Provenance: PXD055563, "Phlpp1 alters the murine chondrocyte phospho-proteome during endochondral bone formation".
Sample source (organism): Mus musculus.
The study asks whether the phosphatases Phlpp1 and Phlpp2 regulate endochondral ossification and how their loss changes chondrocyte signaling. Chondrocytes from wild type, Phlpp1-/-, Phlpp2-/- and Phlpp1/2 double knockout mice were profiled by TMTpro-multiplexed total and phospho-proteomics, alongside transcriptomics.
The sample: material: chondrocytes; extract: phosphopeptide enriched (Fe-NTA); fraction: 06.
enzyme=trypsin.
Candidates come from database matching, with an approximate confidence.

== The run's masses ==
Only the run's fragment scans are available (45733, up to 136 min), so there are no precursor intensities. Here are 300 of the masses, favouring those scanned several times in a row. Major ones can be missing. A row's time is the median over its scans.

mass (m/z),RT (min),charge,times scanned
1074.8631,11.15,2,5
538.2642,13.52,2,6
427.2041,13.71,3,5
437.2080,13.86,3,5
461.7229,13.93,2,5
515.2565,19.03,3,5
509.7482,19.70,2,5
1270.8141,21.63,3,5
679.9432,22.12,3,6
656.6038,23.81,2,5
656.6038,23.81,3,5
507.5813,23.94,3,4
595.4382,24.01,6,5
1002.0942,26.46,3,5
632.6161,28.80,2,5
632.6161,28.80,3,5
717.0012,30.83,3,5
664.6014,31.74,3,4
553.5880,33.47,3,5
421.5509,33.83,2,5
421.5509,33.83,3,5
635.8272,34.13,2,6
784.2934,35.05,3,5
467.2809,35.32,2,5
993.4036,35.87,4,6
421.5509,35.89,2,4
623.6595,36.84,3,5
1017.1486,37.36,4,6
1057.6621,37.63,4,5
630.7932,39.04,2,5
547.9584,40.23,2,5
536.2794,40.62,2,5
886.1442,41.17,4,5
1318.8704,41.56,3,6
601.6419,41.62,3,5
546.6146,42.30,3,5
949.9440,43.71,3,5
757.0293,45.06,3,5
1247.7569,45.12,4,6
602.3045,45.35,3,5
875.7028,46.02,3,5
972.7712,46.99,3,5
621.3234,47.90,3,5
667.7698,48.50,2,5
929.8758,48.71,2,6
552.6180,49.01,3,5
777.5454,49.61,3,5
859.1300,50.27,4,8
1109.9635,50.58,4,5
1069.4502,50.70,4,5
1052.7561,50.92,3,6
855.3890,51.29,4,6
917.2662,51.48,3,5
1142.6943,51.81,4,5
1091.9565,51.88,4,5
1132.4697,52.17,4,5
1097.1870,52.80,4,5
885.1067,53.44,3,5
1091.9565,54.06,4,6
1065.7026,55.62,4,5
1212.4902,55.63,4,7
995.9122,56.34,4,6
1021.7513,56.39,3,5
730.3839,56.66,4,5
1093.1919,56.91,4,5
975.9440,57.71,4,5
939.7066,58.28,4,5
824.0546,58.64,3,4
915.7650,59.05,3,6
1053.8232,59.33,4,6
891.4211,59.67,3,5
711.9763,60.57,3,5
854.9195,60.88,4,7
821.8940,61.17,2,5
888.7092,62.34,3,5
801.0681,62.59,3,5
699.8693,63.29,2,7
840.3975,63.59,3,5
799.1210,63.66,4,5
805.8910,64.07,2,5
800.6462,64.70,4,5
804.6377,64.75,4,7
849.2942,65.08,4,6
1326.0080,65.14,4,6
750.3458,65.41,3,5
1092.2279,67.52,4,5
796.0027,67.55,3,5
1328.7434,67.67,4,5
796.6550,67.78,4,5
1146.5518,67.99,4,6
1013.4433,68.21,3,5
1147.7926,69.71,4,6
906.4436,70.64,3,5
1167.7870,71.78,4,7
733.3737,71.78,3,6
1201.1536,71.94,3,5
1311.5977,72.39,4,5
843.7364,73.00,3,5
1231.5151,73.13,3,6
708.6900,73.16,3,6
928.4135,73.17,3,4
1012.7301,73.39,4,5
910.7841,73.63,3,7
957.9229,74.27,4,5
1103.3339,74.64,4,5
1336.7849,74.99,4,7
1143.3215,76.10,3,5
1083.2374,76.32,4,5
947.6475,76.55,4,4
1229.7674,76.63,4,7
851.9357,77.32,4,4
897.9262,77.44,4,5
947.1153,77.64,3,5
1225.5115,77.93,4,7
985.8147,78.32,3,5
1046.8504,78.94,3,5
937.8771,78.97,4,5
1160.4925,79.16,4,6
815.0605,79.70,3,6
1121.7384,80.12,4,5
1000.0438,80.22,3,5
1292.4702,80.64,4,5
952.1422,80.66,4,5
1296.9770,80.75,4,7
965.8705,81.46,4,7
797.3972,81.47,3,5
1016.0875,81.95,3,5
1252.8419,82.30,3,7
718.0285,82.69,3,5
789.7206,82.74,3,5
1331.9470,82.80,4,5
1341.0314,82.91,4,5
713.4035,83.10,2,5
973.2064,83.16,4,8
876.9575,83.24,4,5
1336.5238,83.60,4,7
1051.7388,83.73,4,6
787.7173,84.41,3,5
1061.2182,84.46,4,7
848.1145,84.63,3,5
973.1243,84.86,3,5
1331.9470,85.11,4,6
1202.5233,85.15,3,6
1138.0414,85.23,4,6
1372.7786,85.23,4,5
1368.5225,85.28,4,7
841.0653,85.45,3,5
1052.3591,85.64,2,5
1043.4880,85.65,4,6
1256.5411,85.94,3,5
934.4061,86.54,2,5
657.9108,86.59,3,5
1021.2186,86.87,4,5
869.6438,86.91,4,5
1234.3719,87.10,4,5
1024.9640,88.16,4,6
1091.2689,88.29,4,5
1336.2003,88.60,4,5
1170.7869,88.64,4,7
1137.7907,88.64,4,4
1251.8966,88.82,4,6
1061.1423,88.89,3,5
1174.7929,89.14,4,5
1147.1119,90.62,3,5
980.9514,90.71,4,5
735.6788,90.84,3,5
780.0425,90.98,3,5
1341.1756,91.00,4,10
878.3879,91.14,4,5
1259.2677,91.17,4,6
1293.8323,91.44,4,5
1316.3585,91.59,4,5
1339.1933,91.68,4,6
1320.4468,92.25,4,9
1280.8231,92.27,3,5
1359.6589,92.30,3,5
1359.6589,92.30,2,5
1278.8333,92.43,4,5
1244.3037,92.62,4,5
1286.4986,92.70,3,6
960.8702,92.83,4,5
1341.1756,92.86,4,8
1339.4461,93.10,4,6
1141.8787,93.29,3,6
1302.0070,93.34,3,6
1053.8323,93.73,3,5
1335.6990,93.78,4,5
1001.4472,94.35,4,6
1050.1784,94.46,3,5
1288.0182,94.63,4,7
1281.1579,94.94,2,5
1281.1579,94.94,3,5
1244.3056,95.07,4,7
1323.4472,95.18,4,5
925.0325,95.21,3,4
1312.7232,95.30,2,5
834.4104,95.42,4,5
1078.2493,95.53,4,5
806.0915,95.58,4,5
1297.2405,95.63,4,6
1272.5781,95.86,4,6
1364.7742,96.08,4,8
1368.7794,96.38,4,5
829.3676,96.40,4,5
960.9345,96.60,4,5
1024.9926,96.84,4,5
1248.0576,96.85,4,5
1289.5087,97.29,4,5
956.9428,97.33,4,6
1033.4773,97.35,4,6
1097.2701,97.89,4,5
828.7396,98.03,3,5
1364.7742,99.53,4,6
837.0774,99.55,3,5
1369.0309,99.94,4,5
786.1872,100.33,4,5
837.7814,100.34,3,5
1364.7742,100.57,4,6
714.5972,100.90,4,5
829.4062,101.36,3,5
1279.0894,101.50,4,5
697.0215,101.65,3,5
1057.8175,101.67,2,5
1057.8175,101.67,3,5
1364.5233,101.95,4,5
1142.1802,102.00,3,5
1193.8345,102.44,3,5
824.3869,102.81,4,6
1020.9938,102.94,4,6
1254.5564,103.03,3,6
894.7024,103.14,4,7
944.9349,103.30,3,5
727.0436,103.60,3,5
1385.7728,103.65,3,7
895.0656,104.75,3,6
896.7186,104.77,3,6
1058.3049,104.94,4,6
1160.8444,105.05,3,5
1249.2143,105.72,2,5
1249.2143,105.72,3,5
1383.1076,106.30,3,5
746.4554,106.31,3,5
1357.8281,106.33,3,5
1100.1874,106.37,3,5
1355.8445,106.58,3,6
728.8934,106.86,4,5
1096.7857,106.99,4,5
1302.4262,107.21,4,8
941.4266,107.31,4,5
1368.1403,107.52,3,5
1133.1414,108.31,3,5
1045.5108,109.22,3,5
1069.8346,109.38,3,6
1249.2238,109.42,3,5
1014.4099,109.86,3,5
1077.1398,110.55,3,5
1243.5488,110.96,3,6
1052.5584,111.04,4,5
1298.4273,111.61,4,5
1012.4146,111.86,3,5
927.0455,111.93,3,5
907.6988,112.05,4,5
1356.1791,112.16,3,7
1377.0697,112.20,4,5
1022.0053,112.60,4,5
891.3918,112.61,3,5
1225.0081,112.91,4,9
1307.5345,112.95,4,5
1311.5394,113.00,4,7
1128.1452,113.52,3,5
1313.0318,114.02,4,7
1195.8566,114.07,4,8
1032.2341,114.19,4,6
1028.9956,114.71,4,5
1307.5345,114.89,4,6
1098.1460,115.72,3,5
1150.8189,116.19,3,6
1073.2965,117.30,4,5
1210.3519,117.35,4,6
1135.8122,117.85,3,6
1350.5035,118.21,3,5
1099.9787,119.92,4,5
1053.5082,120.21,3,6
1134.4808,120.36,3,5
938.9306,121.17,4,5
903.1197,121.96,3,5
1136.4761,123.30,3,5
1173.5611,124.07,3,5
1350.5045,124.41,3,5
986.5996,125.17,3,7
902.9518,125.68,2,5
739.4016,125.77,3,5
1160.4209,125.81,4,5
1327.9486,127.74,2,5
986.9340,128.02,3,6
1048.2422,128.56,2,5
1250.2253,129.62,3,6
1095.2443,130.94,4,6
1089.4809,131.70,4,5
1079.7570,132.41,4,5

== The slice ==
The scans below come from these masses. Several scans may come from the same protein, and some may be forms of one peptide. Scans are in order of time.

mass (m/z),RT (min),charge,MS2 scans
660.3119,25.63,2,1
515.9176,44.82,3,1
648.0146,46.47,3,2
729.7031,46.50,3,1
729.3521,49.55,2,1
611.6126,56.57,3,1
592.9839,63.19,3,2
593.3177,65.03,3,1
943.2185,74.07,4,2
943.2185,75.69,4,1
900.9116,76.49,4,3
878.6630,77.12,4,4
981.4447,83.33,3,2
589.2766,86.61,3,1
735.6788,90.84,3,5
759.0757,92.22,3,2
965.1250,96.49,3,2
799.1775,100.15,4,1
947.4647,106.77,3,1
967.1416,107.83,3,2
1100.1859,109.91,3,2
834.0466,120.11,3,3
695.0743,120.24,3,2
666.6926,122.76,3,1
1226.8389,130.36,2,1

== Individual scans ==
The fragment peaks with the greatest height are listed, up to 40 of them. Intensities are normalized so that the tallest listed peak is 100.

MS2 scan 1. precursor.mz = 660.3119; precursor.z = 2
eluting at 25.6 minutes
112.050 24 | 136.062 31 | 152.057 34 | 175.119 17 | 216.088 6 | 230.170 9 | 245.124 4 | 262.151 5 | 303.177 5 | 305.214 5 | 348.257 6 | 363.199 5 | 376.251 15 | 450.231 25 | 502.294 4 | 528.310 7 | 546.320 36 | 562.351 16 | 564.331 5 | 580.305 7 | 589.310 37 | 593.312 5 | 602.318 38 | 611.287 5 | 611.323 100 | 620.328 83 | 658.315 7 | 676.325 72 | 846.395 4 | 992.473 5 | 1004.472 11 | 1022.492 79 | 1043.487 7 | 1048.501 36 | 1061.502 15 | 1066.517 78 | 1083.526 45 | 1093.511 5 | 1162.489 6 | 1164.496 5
Candidate: [TMTpro]-ATS[Phospho]PESTSR (prob. 0.90); [TMTpro]-AT[Phospho]SPESTSR (prob. 0.05)
The fragments leave the site open.
From: Formin-binding protein 4 (Fnbp4, Q6ZQ03)
Fragment matches for the first candidate:
y1: 175.119
y2-NH3: 245.124
y2: 262.151
intact tag: 305.214
a1: 348.257
y3: 363.199
b1: 376.251
y4: 450.231
b3-H3PO4: 546.320
precursor-H3PO4++: 611.323
y6-H2O: 658.315
y6: 676.325
y8-H3PO4: 846.395

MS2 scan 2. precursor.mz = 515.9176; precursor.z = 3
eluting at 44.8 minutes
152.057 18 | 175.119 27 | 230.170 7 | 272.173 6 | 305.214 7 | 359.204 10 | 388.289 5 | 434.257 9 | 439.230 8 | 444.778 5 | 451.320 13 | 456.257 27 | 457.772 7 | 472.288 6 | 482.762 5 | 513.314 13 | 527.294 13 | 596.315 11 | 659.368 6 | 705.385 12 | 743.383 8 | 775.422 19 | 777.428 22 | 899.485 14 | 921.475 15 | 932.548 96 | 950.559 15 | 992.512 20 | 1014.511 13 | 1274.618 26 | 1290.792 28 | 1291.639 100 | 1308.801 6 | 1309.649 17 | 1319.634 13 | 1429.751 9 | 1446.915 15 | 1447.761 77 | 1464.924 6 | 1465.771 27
Candidate: [TMTpro]-EDRFS[Phospho]APPSR (prob. 0.99)
From: YLP motif-containing protein 1 (Ylpm1, D3YWX2)
Fragment matches:
y1: 175.119
intact tag: 305.214
y3: 359.204
b1: 434.257
y4-NH3: 439.230
y4: 456.257
y5: 527.294
y6-H3PO4: 596.315
b3: 705.385
y7-H3PO4: 743.383
y8-H3PO4: 899.485
b5-H3PO4: 921.475
b6-H3PO4: 992.512
y9-H3PO4: 1014.511

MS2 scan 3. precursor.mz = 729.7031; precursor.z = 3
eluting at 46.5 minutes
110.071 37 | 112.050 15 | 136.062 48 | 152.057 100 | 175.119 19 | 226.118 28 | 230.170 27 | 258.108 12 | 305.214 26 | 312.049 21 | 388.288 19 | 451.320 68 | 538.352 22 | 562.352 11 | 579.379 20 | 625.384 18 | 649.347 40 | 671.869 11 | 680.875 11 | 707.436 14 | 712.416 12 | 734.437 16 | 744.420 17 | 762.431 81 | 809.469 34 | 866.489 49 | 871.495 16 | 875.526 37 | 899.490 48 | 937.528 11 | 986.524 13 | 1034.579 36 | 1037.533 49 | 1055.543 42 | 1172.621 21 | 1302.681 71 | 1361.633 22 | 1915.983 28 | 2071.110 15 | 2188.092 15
Candidate: [TMTpro]-AEGSLHSS[Phospho]PAGPSSSK[TMTpro] (prob. 0.98)
From: Zinc finger CCCH domain-containing protein 4 (Zc3h4, Q6ZPZ3)
Fragment matches:
Imm-H: 110.071
internal-PAG: 226.118
intact tag: 305.214
y1: 451.320
y2: 538.352
y3: 625.384
b4: 649.347
y4: 712.416
a5: 734.437
b5-H2O: 744.420
b5: 762.431
y5: 809.469
y6: 866.489
a6: 871.495
b6: 899.490
y7: 937.528
b7: 986.524
y8: 1034.579
b8-H3PO4: 1055.543

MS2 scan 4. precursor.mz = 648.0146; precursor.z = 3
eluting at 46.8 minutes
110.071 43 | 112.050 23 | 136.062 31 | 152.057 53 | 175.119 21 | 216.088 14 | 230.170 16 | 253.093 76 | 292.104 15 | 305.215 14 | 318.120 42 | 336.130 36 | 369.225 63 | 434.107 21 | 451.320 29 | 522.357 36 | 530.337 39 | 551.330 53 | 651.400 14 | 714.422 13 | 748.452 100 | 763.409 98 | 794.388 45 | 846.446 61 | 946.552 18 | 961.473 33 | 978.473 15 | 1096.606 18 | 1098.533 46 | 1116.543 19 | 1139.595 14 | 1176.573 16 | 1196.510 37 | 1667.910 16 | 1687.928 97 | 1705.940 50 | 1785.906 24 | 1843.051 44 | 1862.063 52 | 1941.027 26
Candidate: [TMTpro]-RS[Phospho]PSPSPTPEAK[TMTpro] (prob. 0.85); [TMTpro]-RSPS[Phospho]PSPTPEAK[TMTpro] (prob. 0.10)
The fragments leave the site open.
From: SWI/SNF complex subunit SMARCC2 (Smarcc2, Q6PDG5)
Fragment matches for the first candidate:
intact tag: 305.215
y1: 451.320
y2: 522.357
b2-H3PO4: 530.337
y3: 651.400
b4-H3PO4: 714.422
y4: 748.452
b4-H2O: 794.388
y6: 946.552
b6-H2O: 978.473
b8-H3PO4: 1096.606
b8-H2O: 1176.573

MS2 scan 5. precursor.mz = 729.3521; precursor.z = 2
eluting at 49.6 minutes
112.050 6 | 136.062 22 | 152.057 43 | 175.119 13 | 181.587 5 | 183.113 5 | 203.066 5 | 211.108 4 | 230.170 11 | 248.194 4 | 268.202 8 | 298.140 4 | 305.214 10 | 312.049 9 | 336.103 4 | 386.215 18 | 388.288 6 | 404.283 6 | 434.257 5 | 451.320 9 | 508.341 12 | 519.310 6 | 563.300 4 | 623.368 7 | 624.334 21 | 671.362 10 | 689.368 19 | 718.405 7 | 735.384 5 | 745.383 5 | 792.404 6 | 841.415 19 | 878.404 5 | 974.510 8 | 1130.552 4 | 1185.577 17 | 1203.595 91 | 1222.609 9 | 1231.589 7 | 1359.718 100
Candidate: [TMTpro]-VDSEGIS[Phospho]PNR (prob. 0.90)
From: Peroxisomal multifunctional enzyme type 2 (Hsd17b4, P51660)
Fragment matches:
y1: 175.119
intact tag: 305.214
y3: 386.215
b1: 404.283
b2: 519.310
b4: 735.384
b5: 792.404
y8-H3PO4: 841.415
b7-H3PO4: 974.510

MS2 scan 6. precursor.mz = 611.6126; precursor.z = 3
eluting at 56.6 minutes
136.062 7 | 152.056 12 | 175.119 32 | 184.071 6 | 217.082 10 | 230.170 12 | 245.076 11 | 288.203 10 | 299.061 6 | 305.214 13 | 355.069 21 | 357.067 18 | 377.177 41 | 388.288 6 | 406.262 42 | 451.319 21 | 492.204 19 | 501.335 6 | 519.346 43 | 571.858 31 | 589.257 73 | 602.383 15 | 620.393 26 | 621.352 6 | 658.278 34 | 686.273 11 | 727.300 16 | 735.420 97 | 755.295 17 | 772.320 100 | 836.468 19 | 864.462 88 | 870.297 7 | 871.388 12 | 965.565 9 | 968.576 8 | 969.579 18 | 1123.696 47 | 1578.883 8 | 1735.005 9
Candidate: [TMTpro]-TLTDEVNS[Phospho]PDSDR (prob. 0.99)
From: SWI/SNF complex subunit SMARCC2 (Smarcc2, Q6PDG5)
Fragment matches:
y1: 175.119
internal-TD: 217.082
internal-DE: 245.076
intact tag: 305.214
y3: 377.177
b1: 406.262
y4: 492.204
b2-H2O: 501.335
b2: 519.346
y5: 589.257
b3-H2O: 602.383
b3: 620.393
y6-H3PO4: 658.278
b4: 735.420
y7-H3PO4: 772.320
a5: 836.468
b5: 864.462
y7: 870.297
y8-H3PO4: 871.388

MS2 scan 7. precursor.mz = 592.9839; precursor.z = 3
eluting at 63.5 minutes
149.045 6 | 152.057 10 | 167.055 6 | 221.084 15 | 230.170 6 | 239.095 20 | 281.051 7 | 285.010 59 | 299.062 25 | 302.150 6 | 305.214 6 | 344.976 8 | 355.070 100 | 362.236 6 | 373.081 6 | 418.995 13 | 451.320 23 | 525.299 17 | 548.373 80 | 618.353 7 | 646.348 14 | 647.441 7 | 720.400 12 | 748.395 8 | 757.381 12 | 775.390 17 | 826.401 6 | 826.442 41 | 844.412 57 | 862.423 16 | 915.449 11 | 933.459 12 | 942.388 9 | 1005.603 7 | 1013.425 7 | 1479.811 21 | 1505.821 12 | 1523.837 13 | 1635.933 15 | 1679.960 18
Candidate: [TMTpro]-NAS[Phospho]SESAVVPK[TMTpro] (prob. 0.50); [TMTpro]-NASS[Phospho]ESAVVPK[TMTpro] (prob. 0.45)
The fragments leave the site open.
From: Vacuolar protein sorting 13D (Vps13d, B1ART2)
Fragment matches for the first candidate:
intact tag: 305.214
y1: 451.320
y2: 548.373
b4-H3PO4: 646.348
y3: 647.441
b5-H3PO4: 775.390
b6-H3PO4: 862.423
b7-H3PO4: 933.459
b6-H2O: 942.388
b7-H2O: 1013.425

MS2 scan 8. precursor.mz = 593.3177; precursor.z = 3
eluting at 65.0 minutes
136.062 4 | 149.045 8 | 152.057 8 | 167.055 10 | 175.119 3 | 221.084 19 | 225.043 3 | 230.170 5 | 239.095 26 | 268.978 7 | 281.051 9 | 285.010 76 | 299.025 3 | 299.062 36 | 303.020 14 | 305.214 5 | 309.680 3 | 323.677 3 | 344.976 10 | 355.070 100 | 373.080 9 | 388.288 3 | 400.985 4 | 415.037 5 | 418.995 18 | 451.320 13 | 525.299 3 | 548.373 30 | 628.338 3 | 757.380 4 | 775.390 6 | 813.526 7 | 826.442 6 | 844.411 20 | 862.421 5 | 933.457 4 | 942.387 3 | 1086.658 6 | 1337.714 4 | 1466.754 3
Candidate: [TMTpro]-NAS[Phospho]SESAVVPK[TMTpro] selected as M+1 (prob. 0.45); [TMTpro]-NASS[Phospho]ESAVVPK[TMTpro] selected as M+1 (prob. 0.45)
The fragments leave the site open.
From: Vacuolar protein sorting 13D (Vps13d, B1ART2)
Fragment matches for the first candidate:
intact tag: 305.214
y1: 451.320
y2: 548.373
b5-H3PO4: 775.390
b6-H3PO4: 862.421
b7-H3PO4: 933.457
b6-H2O: 942.387

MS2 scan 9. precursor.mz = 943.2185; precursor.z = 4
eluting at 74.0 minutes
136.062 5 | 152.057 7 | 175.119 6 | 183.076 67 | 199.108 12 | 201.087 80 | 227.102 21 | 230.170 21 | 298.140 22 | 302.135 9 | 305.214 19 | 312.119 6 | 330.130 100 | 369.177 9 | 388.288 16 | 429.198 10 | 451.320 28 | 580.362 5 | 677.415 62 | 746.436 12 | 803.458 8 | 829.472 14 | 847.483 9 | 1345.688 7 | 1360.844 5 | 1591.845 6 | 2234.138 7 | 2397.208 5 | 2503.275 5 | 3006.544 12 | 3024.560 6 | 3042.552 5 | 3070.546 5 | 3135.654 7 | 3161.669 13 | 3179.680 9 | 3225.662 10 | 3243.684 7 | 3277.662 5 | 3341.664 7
Candidate: [Acetyl]-SAEVPEAASAEEQK[TMTpro]EM[Oxidation]EDK[TMTpro]VTS[Phospho]PEK[TMTpro] (prob. 0.85)
From: cAMP-regulated phosphoprotein 19 (Arpp19, P56212)
Fragment matches:
b2-H2O: 183.076
internal-PE-CO: 199.108
b2: 201.087
internal-PE: 227.102
internal-PEA: 298.140
a3: 302.135
intact tag: 305.214
b3-H2O: 312.119
b3: 330.130
internal-PEAA: 369.177
b4: 429.198
y1: 451.320
y2: 580.362
y3: 677.415
y4-H3PO4: 746.436
y5-H3PO4: 847.483
y8: 1591.845
y21-H3PO4: 3243.684
y21-CH4SO: 3277.662
y21: 3341.664

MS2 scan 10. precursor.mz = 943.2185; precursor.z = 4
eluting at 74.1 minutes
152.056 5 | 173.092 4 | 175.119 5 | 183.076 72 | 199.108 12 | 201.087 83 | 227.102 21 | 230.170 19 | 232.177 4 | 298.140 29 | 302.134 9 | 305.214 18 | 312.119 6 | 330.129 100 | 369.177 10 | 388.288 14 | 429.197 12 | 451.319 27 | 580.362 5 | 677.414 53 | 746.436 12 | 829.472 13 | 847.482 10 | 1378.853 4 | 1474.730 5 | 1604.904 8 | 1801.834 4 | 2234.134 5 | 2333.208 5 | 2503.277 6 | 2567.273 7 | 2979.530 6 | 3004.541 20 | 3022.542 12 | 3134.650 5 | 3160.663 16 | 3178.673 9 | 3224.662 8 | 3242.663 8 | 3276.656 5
Same precursor as scan 9 and at about the same time. The peaks in common include scan 9's b2, b3, b4, y1, y2 and y3.
Candidate: [Acetyl]-SAEVPEAASAEEQK[TMTpro]EM[Oxidation]EDK[TMTpro]VTS[Phospho]PEK[TMTpro] (prob. 0.85)
From: cAMP-regulated phosphoprotein 19 (Arpp19, P56212)
Fragment matches:
a2: 173.092
b2-H2O: 183.076
internal-PE-CO: 199.108
b2: 201.087
internal-PE: 227.102
internal-PEA: 298.140
a3: 302.134
intact tag: 305.214
b3-H2O: 312.119
b3: 330.129
internal-PEAA: 369.177
b4: 429.197
y1: 451.319
y2: 580.362
y3: 677.414
y4-H3PO4: 746.436
y5-H3PO4: 847.482
y7-H3PO4: 1378.853

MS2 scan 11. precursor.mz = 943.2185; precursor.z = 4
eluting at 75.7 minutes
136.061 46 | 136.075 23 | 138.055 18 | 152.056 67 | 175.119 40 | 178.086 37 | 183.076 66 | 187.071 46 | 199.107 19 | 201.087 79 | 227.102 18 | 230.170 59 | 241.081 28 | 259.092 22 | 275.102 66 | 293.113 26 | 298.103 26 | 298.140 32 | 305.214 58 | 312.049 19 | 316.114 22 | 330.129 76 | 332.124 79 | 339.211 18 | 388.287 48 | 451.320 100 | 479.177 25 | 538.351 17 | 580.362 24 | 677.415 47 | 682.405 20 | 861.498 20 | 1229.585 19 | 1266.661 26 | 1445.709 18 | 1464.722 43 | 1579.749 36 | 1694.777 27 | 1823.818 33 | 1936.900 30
Candidate: [Acetyl]-SAEVPEAASAEEQK[TMTpro]EM[Oxidation]EDK[TMTpro]VTS[Phospho]PEK[TMTpro] (prob. 0.30); [Acetyl]-SAEVPEAAS[Phospho]AEEQK[TMTpro]EM[Oxidation]EDK[TMTpro]VTSPEK[TMTpro] (prob. 0.25); [Acetyl]-SAEVPEAASAEEQK[TMTpro]EM[Oxidation]EDK[TMTpro]VT[Phospho]SPEK[TMTpro] (prob. 0.05)
The fragments leave the site open.
From: cAMP-regulated phosphoprotein 19 (Arpp19, P56212), if the peptide is right
Fragment matches for the first candidate:
b2-H2O: 183.076
b2: 201.087
internal-PEA: 298.140
intact tag: 305.214
b3: 330.129
y3++: 339.211
y1: 451.320
y2: 580.362
y3: 677.415

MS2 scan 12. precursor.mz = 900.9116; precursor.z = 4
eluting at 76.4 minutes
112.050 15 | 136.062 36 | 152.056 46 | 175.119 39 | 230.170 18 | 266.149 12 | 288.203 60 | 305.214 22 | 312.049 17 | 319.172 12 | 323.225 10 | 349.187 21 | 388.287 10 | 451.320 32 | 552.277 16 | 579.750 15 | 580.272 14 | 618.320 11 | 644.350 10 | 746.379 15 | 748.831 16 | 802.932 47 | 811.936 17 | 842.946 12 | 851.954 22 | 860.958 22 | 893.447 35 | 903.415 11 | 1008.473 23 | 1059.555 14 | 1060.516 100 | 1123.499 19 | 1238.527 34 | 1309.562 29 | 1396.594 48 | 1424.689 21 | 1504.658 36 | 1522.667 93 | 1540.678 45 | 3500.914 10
Candidate: [TMTpro]-C[Carbamidomethyl]DGS[Phospho]PRTPPSTPPATANLSADDDFQNTDLR (prob. 0.75); [TMTpro]-C[Carbamidomethyl]DGSPRT[Phospho]PPSTPPATANLSADDDFQNTDLR (prob. 0.15)
The fragments leave the site open.
From: Deoxynucleoside triphosphate triphosphohydrolase SAMHD1 (Samhd1, Q60710)
Fragment matches for the first candidate:
y1: 175.119
internal-PPA: 266.149
y2: 288.203
intact tag: 305.214
a2: 552.277
b7++: 579.750
b2: 580.272
y5: 618.320
y6: 746.379
y7: 893.447
b14++: 903.415
y8: 1008.473
b7-H3PO4: 1060.516
y9: 1123.499
y10: 1238.527
y11: 1309.562
y12: 1396.594
b11-H2O: 1522.667
b11: 1540.678

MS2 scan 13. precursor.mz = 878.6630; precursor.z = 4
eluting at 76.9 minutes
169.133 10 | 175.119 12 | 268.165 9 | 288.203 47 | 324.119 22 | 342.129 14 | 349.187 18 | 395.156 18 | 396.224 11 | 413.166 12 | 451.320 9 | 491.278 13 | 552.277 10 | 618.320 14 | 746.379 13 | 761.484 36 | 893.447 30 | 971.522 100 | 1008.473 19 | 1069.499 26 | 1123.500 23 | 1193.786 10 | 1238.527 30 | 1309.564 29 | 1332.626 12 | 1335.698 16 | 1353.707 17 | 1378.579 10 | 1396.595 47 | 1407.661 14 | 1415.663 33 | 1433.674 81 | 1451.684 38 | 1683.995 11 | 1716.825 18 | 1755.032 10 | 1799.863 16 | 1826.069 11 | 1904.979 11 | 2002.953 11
Candidate: [TMTpro]-C[Trioxidation]DGSPRTPPSTPPATANLSADDDFQNTDLR (prob. 0.35)
From: Deoxynucleoside triphosphate triphosphohydrolase SAMHD1 (Samhd1, Q60710), if the peptide is right
Fragment matches:
y1: 175.119
y2: 288.203
internal-PPATAN: 552.277
y5: 618.320
y6: 746.379
y7: 893.447
y8: 1008.473
b7: 1069.499
y9: 1123.500
y10: 1238.527
y11: 1309.564
b10-H2O: 1332.626
y12-H2O: 1378.579
y12: 1396.595
b11-H2O: 1433.674
b11: 1451.684
b14: 1716.825
b15-H2O: 1799.863
b17: 2002.953

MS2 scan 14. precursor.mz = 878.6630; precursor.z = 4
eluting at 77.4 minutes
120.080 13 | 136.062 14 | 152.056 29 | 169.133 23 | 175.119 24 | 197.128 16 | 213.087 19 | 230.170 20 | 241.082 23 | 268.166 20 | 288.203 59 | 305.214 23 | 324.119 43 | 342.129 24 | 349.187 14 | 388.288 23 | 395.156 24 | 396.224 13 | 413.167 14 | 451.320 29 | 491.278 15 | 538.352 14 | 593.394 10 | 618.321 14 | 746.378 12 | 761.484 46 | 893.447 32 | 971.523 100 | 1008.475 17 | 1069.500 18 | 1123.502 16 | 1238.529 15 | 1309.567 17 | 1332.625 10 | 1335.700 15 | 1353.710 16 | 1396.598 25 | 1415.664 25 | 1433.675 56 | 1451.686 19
Candidate: [TMTpro]-C[Trioxidation]DGSPRTPPSTPPATANLSADDDFQNTDLR (prob. 0.35)
From: Deoxynucleoside triphosphate triphosphohydrolase SAMHD1 (Samhd1, Q60710), if the peptide is right
Fragment matches:
Imm-F: 120.080
y1: 175.119
y2: 288.203
intact tag: 305.214
y5: 618.321
y6: 746.378
y7: 893.447
y8: 1008.475
b7: 1069.500
y9: 1123.502
y10: 1238.529
y11: 1309.567
b10-H2O: 1332.625
y12: 1396.598
b11-H2O: 1433.675
b11: 1451.686

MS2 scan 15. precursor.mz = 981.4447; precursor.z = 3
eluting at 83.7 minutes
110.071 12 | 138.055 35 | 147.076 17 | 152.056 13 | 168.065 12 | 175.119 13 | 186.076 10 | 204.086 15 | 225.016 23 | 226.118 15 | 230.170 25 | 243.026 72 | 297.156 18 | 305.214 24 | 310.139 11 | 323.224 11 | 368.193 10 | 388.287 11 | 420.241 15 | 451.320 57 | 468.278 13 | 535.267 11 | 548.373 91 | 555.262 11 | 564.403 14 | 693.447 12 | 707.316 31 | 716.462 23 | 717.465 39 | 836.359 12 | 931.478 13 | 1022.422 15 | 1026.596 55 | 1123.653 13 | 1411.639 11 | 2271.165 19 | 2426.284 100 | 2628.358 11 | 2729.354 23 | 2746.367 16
Candidate: [TMTpro]-DTYS[Phospho]DRSGSSS[Phospho]PDSEITELK[TMTpro] (prob. 0.15); [TMTpro]-DT[Phospho]YSDRSGSSS[Phospho]PDSEITELK[TMTpro] (prob. 0.10); [TMTpro]-DTY[Phospho]SDRSGSSS[Phospho]PDSEITELK[TMTpro] (prob. 0.10); [TMTpro]-DTYSDRSGSS[Phospho]S[Phospho]PDSEITELK[TMTpro] (prob. 0.05)
The fragments leave the site open.
From: CTP synthase 1 (Ctps1, P70698), if the peptide is right
Fragment matches for the first candidate:
intact tag: 305.214
b1: 420.241
y1: 451.320
y2: 564.403
y3: 693.447
y7: 1123.653

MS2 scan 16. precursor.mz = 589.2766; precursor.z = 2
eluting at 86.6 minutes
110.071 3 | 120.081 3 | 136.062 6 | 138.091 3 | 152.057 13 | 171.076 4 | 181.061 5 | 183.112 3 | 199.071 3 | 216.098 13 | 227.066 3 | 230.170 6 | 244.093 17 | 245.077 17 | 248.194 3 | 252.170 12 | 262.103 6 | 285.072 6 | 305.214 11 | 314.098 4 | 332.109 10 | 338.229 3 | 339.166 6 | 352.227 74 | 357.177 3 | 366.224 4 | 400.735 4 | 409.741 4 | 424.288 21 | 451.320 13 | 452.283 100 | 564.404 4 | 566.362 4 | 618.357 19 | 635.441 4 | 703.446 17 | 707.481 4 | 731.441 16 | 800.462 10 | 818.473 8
Candidate: [TMTpro]-FPS[Phospho]ISQD (prob. 0.85); [TMTpro]-FPS[Phospho]LSQD (prob. 0.05)
I/L variants: identical fragment masses.
From: CTP synthase 1 (Ctps1, P70698) (or a close relative)
Fragment matches for the first candidate:
Imm-F: 120.081
internal-SQ: 216.098
y2-H2O: 244.093
y2-NH3: 245.077
y2: 262.103
intact tag: 305.214
y3-NH3: 332.109
a1: 424.288
b1: 452.283
b3-H3PO4: 618.357
b4-H3PO4: 731.441
b5-H3PO4: 818.473

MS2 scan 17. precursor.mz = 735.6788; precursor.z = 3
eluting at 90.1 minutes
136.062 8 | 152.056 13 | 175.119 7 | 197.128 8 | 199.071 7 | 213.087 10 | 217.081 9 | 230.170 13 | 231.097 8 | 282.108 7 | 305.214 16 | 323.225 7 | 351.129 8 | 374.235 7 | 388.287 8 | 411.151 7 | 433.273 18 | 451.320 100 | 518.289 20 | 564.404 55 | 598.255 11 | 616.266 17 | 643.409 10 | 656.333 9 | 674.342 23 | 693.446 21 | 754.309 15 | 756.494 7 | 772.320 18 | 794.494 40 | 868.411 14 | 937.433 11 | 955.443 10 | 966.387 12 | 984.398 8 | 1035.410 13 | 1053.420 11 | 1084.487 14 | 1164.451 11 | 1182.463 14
Candidate: [TMTpro]-S[Phospho]GSSS[Phospho]PDSEITELK[TMTpro] (prob. 0.70); [TMTpro]-S[Phospho]GSS[Phospho]SPDSEITELK[TMTpro] (prob. 0.15); [TMTpro]-SGS[Phospho]SS[Phospho]PDSEITELK[TMTpro] (prob. 0.05)
The fragments leave the site open.
From: CTP synthase 1 (Ctps1, P70698)
Fragment matches for the first candidate:
internal-SE-H2O: 199.071
internal-PD: 213.087
internal-SE: 217.081
internal-TE: 231.097
intact tag: 305.214
y1: 451.320
b3-H3PO4: 518.289
y2: 564.404
b3-H2O: 598.255
b3: 616.266
y3: 693.446
b5-H3PO4: 772.320
y4: 794.494
b7-H3PO4: 984.398

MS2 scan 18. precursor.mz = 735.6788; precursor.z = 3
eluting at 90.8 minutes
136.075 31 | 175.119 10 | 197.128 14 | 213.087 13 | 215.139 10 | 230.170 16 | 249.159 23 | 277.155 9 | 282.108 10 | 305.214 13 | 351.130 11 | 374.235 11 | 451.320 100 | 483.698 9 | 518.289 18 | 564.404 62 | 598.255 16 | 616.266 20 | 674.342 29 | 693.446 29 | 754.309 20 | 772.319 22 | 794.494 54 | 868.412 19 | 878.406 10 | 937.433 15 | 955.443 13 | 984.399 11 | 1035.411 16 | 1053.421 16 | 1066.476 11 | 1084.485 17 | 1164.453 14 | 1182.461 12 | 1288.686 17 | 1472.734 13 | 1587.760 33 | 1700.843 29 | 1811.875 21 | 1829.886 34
Candidate: [TMTpro]-S[Phospho]GSSS[Phospho]PDSEITELK[TMTpro] (prob. 0.70); [TMTpro]-S[Phospho]GSS[Phospho]SPDSEITELK[TMTpro] (prob. 0.15); [TMTpro]-SGS[Phospho]SS[Phospho]PDSEITELK[TMTpro] (prob. 0.05)
The fragments leave the site open.
From: CTP synthase 1 (Ctps1, P70698)
Fragment matches for the first candidate:
intact tag: 305.214
y1: 451.320
b3-H3PO4: 518.289
y2: 564.404
b3-H2O: 598.255
b3: 616.266
y3: 693.446
b5-H3PO4: 772.319
y4: 794.494
b7-H3PO4: 984.399

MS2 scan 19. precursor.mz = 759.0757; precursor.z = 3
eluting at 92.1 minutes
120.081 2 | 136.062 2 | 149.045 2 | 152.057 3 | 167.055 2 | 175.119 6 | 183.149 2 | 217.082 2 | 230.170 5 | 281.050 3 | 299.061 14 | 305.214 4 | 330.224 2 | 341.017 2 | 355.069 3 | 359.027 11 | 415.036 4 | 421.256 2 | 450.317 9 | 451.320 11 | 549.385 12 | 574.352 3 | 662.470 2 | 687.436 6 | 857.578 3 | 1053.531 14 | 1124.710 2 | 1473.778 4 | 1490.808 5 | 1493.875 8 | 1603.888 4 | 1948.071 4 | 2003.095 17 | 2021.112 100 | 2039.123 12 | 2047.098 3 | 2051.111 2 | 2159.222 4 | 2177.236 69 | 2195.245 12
Candidate: [TMTpro]-S[Phospho]LSLPALRPSGAGPPVSER (prob. 0.50); [TMTpro]-SLS[Phospho]LPALRPSGAGPPVSER (prob. 0.40)
The fragments leave the site open.
From: Pleckstrin homology domain-containing family G member 5 (Plekhg5, Q66T02)
Fragment matches for the first candidate:
y1: 175.119
intact tag: 305.214
b3-H3PO4: 574.352
b4-H3PO4: 687.436
y11: 1053.531
b8-H3PO4: 1124.710
y15-NH3: 1473.778
y15: 1490.808
b13-H3PO4: 1493.875
y16: 1603.888
b18-H3PO4: 2003.095

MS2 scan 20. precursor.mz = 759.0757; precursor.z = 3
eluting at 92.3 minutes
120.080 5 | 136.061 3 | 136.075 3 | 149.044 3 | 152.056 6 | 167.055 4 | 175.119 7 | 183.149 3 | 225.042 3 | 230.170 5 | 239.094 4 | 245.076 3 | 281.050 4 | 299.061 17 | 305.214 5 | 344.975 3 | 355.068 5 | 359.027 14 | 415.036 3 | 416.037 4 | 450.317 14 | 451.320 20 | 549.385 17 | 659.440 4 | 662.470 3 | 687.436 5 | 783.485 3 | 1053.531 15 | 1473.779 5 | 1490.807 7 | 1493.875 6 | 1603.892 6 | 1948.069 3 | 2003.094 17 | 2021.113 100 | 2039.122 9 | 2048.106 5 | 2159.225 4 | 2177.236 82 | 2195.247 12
Candidate: [TMTpro]-S[Phospho]LSLPALRPSGAGPPVSER (prob. 0.50); [TMTpro]-SLS[Phospho]LPALRPSGAGPPVSER (prob. 0.35)
The fragments leave the site open.
From: Pleckstrin homology domain-containing family G member 5 (Plekhg5, Q66T02)
Fragment matches for the first candidate:
y1: 175.119
intact tag: 305.214
b4-H3PO4: 687.436
y11: 1053.531
y15-NH3: 1473.779
y15: 1490.807
b13-H3PO4: 1493.875
y16: 1603.892
b18-H3PO4: 2003.094

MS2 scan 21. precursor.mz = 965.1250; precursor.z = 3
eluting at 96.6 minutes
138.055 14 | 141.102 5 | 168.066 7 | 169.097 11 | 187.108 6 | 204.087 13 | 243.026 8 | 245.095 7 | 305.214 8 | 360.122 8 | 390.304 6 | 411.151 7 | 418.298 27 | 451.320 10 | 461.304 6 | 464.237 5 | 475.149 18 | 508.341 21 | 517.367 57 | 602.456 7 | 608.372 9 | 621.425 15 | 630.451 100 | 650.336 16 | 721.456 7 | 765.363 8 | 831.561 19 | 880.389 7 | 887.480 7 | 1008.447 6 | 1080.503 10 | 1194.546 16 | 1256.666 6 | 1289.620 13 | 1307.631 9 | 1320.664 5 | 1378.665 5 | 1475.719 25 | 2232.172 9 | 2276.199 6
Candidate: [TMTpro]-LVLPM[Oxidation]DDSEPALNSLDDTRHS[Phospho]PA (prob. 0.90); [TMTpro]-LVLPM[Oxidation]DDSEPALNSLDDT[Phospho]RHSPA (prob. 0.05)
The fragments leave the site open.
From: Sodium/hydrogen exchanger 6 (Slc9a6, A1L3P4)
Fragment matches for the first candidate:
y2-H2O: 169.097
y2: 187.108
internal-PM[Oxidation]: 245.095
intact tag: 305.214
internal-PM[Oxidation]D: 360.122
a1: 390.304
b1: 418.298
internal-PM[Oxidation]DD: 475.149
b2: 517.367
a3: 602.456
b3: 630.451
y6-H3PO4: 650.336
y7-H3PO4: 765.363
y8-H3PO4: 880.389
y10-H3PO4: 1080.503
y11-H3PO4: 1194.546
b9-CH4SO: 1256.666
y12-H3PO4: 1307.631
b9: 1320.664
y13-H3PO4: 1378.665
y14-H3PO4: 1475.719

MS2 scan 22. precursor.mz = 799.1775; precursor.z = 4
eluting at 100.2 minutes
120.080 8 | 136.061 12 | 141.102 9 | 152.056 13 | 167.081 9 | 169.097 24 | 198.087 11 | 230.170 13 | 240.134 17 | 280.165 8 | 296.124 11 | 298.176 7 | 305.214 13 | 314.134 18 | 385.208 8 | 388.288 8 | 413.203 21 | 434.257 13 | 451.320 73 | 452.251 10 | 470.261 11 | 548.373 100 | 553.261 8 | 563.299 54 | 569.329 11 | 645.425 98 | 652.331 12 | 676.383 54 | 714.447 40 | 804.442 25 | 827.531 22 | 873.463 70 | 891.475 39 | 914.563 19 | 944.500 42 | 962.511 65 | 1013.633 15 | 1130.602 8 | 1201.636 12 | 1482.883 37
Candidate: [TMTpro]-EELQSAPAAPSEVPVTTAVSLS[Phospho]PPK[TMTpro] (prob. 0.99)
From: 40S small subunit processome assembly factor 1 (Fsaf1, Q8CIL4)
Fragment matches:
internal-AP-CO: 141.102
internal-AP: 169.097
internal-APA: 240.134
internal-PVT-H2O: 280.165
internal-PSE-H2O: 296.124
internal-PVT: 298.176
intact tag: 305.214
internal-PSE: 314.134
internal-PSEV: 413.203
b1: 434.257
y1: 451.320
internal-PVTTA: 470.261
y2: 548.373
internal-PAAPSE: 553.261
b2: 563.299
internal-PVTTAV: 569.329
y3: 645.425
b3: 676.383
y4-H3PO4: 714.447
b4: 804.442
y5-H3PO4: 827.531
b5-H2O: 873.463
b5: 891.475
y6-H3PO4: 914.563
b6-H2O: 944.500
b6: 962.511
y7-H3PO4: 1013.633
b8: 1130.602
b9: 1201.636
y12-H3PO4: 1482.883

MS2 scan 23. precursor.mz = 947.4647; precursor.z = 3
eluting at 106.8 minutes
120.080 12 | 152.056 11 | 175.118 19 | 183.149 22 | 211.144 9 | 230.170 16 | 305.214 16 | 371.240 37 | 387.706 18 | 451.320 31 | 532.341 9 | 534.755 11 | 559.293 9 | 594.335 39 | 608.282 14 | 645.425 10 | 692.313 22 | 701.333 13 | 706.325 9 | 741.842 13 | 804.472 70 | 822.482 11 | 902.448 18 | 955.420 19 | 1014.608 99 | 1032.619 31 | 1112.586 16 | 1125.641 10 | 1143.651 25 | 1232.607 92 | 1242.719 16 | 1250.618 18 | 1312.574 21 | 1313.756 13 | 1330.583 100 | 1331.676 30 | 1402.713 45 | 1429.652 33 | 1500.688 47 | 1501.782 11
Candidate: [TMTpro]-RDS[Phospho]ETIEDVAVEPLPLPGS[Phospho]PVR (prob. 0.98)
From: 40S small subunit processome assembly factor 1 (Fsaf1, Q8CIL4)
Fragment matches:
y1: 175.118
internal-PL-CO: 183.149
internal-PL: 211.144
intact tag: 305.214
y3: 371.240
b4-H3PO4++: 387.706
b6-H2O++: 534.755
b7-H3PO4++: 559.293
y6-H3PO4: 594.335
b7++: 608.282
y6: 692.313
b9-H2O++: 706.325
b10-H2O++: 741.842
y8-H3PO4: 804.472
y8: 902.448
b5-H2O: 955.420
y10-H3PO4: 1014.608
y10: 1112.586
y11-H3PO4: 1143.651
b8-H3PO4: 1232.607
y12-H3PO4: 1242.719
b8-H2O: 1312.574
y13-H3PO4: 1313.756
b8: 1330.583
b9-H3PO4: 1331.676
b10-H3PO4: 1402.713
b9: 1429.652
b10: 1500.688
b11-H3PO4: 1501.782

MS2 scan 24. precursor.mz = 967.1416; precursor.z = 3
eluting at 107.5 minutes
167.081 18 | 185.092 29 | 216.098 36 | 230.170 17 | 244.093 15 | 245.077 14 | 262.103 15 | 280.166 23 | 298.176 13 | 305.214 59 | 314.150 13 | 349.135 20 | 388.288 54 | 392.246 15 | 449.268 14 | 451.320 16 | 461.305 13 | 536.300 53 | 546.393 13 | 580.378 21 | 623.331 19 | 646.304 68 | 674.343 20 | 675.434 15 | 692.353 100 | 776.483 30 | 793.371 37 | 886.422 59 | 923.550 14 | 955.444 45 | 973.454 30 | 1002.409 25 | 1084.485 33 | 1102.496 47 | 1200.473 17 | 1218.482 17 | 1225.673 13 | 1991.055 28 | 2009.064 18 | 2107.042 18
Candidate: [TMTpro]-SGSSS[Phospho]PDSEITELK[TMTpro]FPSISQD (prob. 0.98)
From: CTP synthase 1 (Ctps1, P70698)
Fragment matches:
internal-PS-H2O: 167.081
internal-PS: 185.092
internal-SQ: 216.098
y2-H2O: 244.093
y2-NH3: 245.077
y2: 262.103
internal-PSI-H2O: 280.166
internal-PSI: 298.176
intact tag: 305.214
y3: 349.135
b1: 392.246
b2: 449.268
b3: 536.300
internal-LK[TMTpro]: 546.393
internal-K[TMTpro]F: 580.378
b4: 623.331
y6: 646.304
internal-ELK[TMTpro]: 675.434
b5-H3PO4: 692.353
internal-TELK[TMTpro]: 776.483
y7: 793.371
b7: 1002.409
b9-H2O: 1200.473
b9: 1218.482
y8: 1225.673
b14-H3PO4: 2009.064
b14: 2107.042

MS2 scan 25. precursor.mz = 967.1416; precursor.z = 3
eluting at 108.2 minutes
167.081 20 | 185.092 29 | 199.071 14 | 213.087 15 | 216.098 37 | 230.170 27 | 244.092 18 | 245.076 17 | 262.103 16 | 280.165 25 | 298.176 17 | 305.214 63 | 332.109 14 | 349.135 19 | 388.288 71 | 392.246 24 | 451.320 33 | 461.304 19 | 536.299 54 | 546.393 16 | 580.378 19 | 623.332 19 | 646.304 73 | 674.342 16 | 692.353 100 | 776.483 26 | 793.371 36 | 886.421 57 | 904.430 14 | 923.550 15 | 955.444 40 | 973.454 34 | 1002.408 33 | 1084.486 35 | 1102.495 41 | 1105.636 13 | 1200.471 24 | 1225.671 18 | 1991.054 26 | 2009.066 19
The same precursor as scan 24. Recurring here: that scan's b3, b4, b7, y2, y3, y6, y7 and y8.
Candidate: [TMTpro]-SGSSS[Phospho]PDSEITELK[TMTpro]FPSISQD (prob. 0.98)
From: CTP synthase 1 (Ctps1, P70698)
Fragment matches:
internal-PS-H2O: 167.081
internal-PS: 185.092
internal-PD: 213.087
internal-SQ: 216.098
y2-H2O: 244.092
y2-NH3: 245.076
y2: 262.103
internal-PSI-H2O: 280.165
internal-PSI: 298.176
intact tag: 305.214
y3-NH3: 332.109
y3: 349.135
b1: 392.246
b3: 536.299
internal-LK[TMTpro]: 546.393
internal-K[TMTpro]F: 580.378
b4: 623.332
y6: 646.304
b5-H3PO4: 692.353
internal-TELK[TMTpro]: 776.483
y7: 793.371
b7-H3PO4: 904.430
b7: 1002.408
b9-H2O: 1200.471
y8: 1225.671
b14-H3PO4: 2009.066

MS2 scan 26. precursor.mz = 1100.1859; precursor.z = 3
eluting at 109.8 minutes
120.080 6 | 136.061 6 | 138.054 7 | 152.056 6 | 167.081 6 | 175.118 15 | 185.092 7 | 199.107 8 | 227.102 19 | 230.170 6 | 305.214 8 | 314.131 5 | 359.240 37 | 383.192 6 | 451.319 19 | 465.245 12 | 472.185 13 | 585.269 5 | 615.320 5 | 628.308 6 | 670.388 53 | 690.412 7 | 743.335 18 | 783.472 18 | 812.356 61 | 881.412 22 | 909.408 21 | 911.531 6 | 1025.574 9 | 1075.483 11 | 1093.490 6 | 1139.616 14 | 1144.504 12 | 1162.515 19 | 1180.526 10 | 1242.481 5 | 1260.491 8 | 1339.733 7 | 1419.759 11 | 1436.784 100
Candidate: [TMTpro]-C[Carbamidomethyl]YDS[Phospho]PPSSPEMNIPSLNNQLPVDAIR (prob. 0.95)
From: Protein PALS2 (Pals2, Q9JLB0)
Fragment matches:
internal-PS-H2O: 167.081
y1: 175.118
internal-PS: 185.092
internal-PE-CO: 199.107
internal-PE: 227.102
intact tag: 305.214
y3: 359.240
internal-PVDA: 383.192
b1: 465.245
internal-PEMN: 472.185
internal-PEMNI: 585.269
b2: 628.308
y6: 670.388
b3: 743.335
y7: 783.472
b4-H3PO4: 812.356
b5-H3PO4: 909.408
y8: 911.531
y9: 1025.574
b7-H3PO4: 1093.490
y10: 1139.616
b8-H3PO4: 1180.526
b8-H2O: 1260.491
y12: 1339.733
y13-NH3: 1419.759
y13: 1436.784

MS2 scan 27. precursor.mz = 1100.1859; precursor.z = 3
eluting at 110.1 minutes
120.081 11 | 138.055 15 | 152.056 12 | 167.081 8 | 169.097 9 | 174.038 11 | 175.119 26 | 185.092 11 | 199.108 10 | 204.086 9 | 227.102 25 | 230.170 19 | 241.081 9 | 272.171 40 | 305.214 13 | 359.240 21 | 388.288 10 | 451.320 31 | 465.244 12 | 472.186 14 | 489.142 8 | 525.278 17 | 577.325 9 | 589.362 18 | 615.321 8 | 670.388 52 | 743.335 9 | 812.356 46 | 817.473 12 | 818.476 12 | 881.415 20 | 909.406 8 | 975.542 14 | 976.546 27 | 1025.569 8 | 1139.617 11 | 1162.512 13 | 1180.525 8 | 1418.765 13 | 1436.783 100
Same precursor as scan 26 and at about the same time. Shared peaks include that scan's b1, b3, y1, y3, y6, y9, y10 and y13.
Candidate: [TMTpro]-C[Carbamidomethyl]YDS[Phospho]PPSSPEMNIPSLNNQLPVDAIR (prob. 0.85)
From: Protein PALS2 (Pals2, Q9JLB0)
Fragment matches:
internal-PS-H2O: 167.081
y1: 175.119
internal-PS: 185.092
internal-PE-CO: 199.108
internal-PE: 227.102
intact tag: 305.214
y3: 359.240
b1: 465.244
internal-PEMN: 472.186
y6: 670.388
b3: 743.335
b4-H3PO4: 812.356
b5-H3PO4: 909.406
y9: 1025.569
y10: 1139.617
b8-H3PO4: 1180.525
y13-H2O: 1418.765
y13: 1436.783

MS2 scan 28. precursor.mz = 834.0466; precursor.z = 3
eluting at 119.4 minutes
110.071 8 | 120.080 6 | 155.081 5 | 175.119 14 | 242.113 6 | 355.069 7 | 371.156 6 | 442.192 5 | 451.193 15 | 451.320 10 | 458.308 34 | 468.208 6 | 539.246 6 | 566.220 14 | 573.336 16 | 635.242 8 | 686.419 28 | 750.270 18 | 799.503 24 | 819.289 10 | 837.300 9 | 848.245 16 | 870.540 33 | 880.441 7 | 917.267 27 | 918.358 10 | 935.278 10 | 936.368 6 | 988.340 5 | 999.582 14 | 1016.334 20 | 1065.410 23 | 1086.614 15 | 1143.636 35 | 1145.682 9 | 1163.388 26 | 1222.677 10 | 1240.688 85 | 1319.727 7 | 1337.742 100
Candidate: [Acetyl]-AAEHDS[Phospho]DSVEPPGSEALLDAVLR (prob. 0.99)
From: 40S small subunit processome assembly factor 1 (Fsaf1, Q8CIL4)
Fragment matches:
Imm-H: 110.071
internal-PG: 155.081
y1: 175.119
internal-PGS: 242.113
internal-PGSE: 371.156
internal-PGSEA: 442.192
b4: 451.193
y4: 458.308
internal-PPGSE: 468.208
internal-PPGSEA: 539.246
b5: 566.220
y5: 573.336
b6-H3PO4: 635.242
y6: 686.419
b7-H3PO4: 750.270
y7: 799.503
b8-H3PO4: 837.300
b7: 848.245
y8: 870.540
b8-H2O: 917.267
b8: 935.278
b9-H3PO4: 936.368
y9: 999.582
b9-H2O: 1016.334
b10-H3PO4: 1065.410
y10: 1086.614
y11: 1143.636
b10: 1163.388
y12-H2O: 1222.677
y12: 1240.688
y13-H2O: 1319.727
y13: 1337.742

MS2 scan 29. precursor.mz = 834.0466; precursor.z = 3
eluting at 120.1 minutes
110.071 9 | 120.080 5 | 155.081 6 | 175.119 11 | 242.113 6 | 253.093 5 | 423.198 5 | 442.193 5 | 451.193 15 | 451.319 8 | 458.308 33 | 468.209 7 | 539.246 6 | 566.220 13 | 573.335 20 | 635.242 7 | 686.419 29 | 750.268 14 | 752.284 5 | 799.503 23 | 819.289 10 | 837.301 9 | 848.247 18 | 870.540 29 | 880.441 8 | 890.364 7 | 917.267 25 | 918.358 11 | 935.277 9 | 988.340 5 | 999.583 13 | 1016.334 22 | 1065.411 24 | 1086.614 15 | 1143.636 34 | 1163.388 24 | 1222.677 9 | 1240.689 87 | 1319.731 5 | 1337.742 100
Same precursor as scan 28. Recurring here: that scan's y6, y7, y8, y9, y10, y11, y12 and y13.
Candidate: [Acetyl]-AAEHDS[Phospho]DSVEPPGSEALLDAVLR (prob. 0.99)
From: 40S small subunit processome assembly factor 1 (Fsaf1, Q8CIL4)
Fragment matches:
Imm-H: 110.071
internal-PG: 155.081
y1: 175.119
internal-PGS: 242.113
internal-HD: 253.093
a4: 423.198
internal-PGSEA: 442.193
b4: 451.193
y4: 458.308
internal-PPGSE: 468.209
internal-PPGSEA: 539.246
b5: 566.220
y5: 573.335
b6-H3PO4: 635.242
y6: 686.419
b7-H3PO4: 750.268
y7: 799.503
b8-H3PO4: 837.301
b7: 848.247
y8: 870.540
b8-H2O: 917.267
b8: 935.277
y9: 999.583
b9-H2O: 1016.334
b10-H3PO4: 1065.411
y10: 1086.614
y11: 1143.636
b10: 1163.388
y12-H2O: 1222.677
y12: 1240.689
y13-H2O: 1319.731
y13: 1337.742

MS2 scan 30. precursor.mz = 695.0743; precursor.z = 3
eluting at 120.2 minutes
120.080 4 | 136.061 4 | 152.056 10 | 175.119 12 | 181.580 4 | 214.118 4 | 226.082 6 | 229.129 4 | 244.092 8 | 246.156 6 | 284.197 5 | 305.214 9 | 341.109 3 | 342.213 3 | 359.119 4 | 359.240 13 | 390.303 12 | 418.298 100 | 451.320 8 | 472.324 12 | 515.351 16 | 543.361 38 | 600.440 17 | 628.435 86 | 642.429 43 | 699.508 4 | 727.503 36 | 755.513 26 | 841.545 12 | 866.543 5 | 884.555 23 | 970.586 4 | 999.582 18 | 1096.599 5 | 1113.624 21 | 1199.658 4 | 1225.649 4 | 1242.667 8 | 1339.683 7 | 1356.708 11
Candidate: [TMTpro]-LPIVNENDELVAIIAR (prob. 0.99)
From: Inosine-5'-monophosphate dehydrogenase 2 (Impdh2, P24547)
Fragment matches:
y1: 175.119
internal-VN: 214.118
internal-NE-H2O: 226.082
y2-NH3: 229.129
internal-NE: 244.092
y2: 246.156
internal-LVA: 284.197
intact tag: 305.214
internal-END-H2O: 341.109
y3-NH3: 342.213
internal-END: 359.119
y3: 359.240
a1: 390.303
b1: 418.298
y4: 472.324
b2: 515.351
y5: 543.361
a3: 600.440
b3: 628.435
y6: 642.429
a4: 699.508
b4: 727.503
y7: 755.513
b5: 841.545
y8-H2O: 866.543
y8: 884.555
b6: 970.586
y9: 999.582
y10-NH3: 1096.599
y10: 1113.624
b8: 1199.658
y11-NH3: 1225.649
y11: 1242.667
y12-NH3: 1339.683
y12: 1356.708

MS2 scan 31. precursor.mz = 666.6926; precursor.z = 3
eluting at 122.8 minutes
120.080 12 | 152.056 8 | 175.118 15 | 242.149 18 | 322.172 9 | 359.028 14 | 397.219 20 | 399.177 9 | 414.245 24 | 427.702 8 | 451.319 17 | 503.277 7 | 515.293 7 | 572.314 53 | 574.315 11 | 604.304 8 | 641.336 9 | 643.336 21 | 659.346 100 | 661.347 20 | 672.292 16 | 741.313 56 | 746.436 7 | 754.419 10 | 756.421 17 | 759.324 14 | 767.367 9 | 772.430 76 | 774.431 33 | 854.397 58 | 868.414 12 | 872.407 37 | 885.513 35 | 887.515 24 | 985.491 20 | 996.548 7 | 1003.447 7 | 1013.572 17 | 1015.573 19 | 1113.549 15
Candidate: [TMTpro]-S[Phospho]EASLLQLLSGTPAAR (prob. 0.99)
From: Pleckstrin homology domain-containing family G member 5 (Plekhg5, Q66T02)
Fragment matches:
y1: 175.118
internal-LQ: 242.149
y4-NH3: 397.219
y4: 414.245
b2-H3PO4: 503.277
y5: 515.293
y6: 572.314
b3-H3PO4: 574.315
y7-H2O: 641.336
y7: 659.346
b4-H3PO4: 661.347
b3: 672.292
b4-H2O: 741.313
y8-H2O: 754.419
b4: 759.324
y8: 772.430
b5-H3PO4: 774.431
b5-H2O: 854.397
b5: 872.407
y9: 885.513
b6-H3PO4: 887.515
b6: 985.491
y10-NH3: 996.548
y10: 1013.572
b7-H3PO4: 1015.573
b7: 1113.549

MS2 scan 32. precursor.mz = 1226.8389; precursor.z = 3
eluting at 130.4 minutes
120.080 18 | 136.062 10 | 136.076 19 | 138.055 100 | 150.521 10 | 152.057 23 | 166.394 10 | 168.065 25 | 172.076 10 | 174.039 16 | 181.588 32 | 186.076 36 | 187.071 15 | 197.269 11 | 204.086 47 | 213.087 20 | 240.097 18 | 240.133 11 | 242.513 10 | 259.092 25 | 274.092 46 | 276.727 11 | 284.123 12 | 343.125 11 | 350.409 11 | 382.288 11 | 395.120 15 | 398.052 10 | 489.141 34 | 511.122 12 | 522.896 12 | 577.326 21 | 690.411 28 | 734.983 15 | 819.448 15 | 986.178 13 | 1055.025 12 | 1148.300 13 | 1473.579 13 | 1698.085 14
Candidate: not identified

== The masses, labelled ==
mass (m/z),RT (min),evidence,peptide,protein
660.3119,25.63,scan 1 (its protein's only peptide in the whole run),[TMTpro]-ATS[Phospho]PESTSR (site uncertain),Fnbp4 (rests on one peptide)
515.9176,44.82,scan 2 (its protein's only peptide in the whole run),[TMTpro]-EDRFS[Phospho]APPSR,Ylpm1 (rests on one peptide)
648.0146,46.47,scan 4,[TMTpro]-RS[Phospho]PSPSPTPEAK[TMTpro] (site uncertain),Smarcc2
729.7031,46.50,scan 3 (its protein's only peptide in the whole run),[TMTpro]-AEGSLHSS[Phospho]PAGPSSSK[TMTpro],Zc3h4 (rests on one peptide)
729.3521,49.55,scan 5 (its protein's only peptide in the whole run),[TMTpro]-VDSEGIS[Phospho]PNR,Hsd17b4 (rests on one peptide)
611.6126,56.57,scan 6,[TMTpro]-TLTDEVNS[Phospho]PDSDR,Smarcc2
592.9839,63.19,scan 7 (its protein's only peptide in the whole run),[TMTpro]-NAS[Phospho]SESAVVPK[TMTpro] (site uncertain),Vps13d (rests on one peptide)
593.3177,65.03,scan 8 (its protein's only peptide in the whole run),[TMTpro]-NAS[Phospho]SESAVVPK[TMTpro] selected as M+1 (site uncertain),Vps13d (rests on one peptide)
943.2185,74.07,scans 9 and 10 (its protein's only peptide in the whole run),[Acetyl]-SAEVPEAASAEEQK[TMTpro]EM[Oxidation]EDK[TMTpro]VTS[Phospho]PEK[TMTpro],Arpp19 (rests on one peptide)
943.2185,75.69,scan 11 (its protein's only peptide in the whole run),[Acetyl]-SAEVPEAASAEEQK[TMTpro]EM[Oxidation]EDK[TMTpro]VTS[Phospho]PEK[TMTpro] (only a guess),"Arpp19, if the peptide is right (rests on one peptide)"
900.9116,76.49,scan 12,[TMTpro]-C[Carbamidomethyl]DGS[Phospho]PRTPPSTPPATANLSADDDFQNTDLR (site uncertain),Samhd1
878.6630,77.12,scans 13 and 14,[TMTpro]-C[Trioxidation]DGSPRTPPSTPPATANLSADDDFQNTDLR (only a guess),"Samhd1, if the peptide is right"
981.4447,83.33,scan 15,[TMTpro]-DTYS[Phospho]DRSGSSS[Phospho]PDSEITELK[TMTpro] (only a guess),"Ctps1, if the peptide is right"
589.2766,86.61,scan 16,[TMTpro]-FPS[Phospho]ISQD,Ctps1 (or a close relative)
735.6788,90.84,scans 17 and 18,[TMTpro]-S[Phospho]GSSS[Phospho]PDSEITELK[TMTpro] (site uncertain),Ctps1
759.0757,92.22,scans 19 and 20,[TMTpro]-S[Phospho]LSLPALRPSGAGPPVSER (site uncertain),Plekhg5
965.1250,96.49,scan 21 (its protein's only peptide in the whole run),[TMTpro]-LVLPM[Oxidation]DDSEPALNSLDDTRHS[Phospho]PA (site uncertain),Slc9a6 (rests on one peptide)
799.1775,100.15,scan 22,[TMTpro]-EELQSAPAAPSEVPVTTAVSLS[Phospho]PPK[TMTpro],Fsaf1
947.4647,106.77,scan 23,[TMTpro]-RDS[Phospho]ETIEDVAVEPLPLPGS[Phospho]PVR,Fsaf1
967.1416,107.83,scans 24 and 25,[TMTpro]-SGSSS[Phospho]PDSEITELK[TMTpro]FPSISQD,Ctps1
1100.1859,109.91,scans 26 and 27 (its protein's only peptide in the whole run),[TMTpro]-C[Carbamidomethyl]YDS[Phospho]PPSSPEMNIPSLNNQLPVDAIR,Pals2 (rests on one peptide)
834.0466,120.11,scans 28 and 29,[Acetyl]-AAEHDS[Phospho]DSVEPPGSEALLDAVLR,Fsaf1
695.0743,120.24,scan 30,[TMTpro]-LPIVNENDELVAIIAR,Impdh2
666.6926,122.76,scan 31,[TMTpro]-S[Phospho]EASLLQLLSGTPAAR,Plekhg5
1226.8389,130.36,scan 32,not assigned,-

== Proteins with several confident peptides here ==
- Scans 4 and 6: 2 peptides of SWI/SNF complex subunit SMARCC2 (Smarcc2, Q6PDG5). These scans cover residues 276-288 and 301-312 of its 1213 residues.
- Scans 16, 17, 18, 24 and 25: 3 peptides of CTP synthase 1 (Ctps1, P70698). These scans cover residues 571-591 of its 591 residues. 1 of the peptides could also come from a close relative. Scan 15 may belong here too.
- Scans 19, 20 and 31: 2 peptides of Pleckstrin homology domain-containing family G member 5 (Plekhg5, Q66T02). These scans cover residues 232-250 and 938-953 of its 1073 residues.
- Scans 22, 23, 28 and 29: 3 peptides of 40S small subunit processome assembly factor 1 (Fsaf1, Q8CIL4). These scans cover residues 2-24, 49-70 and 85-109 of its 281 residues.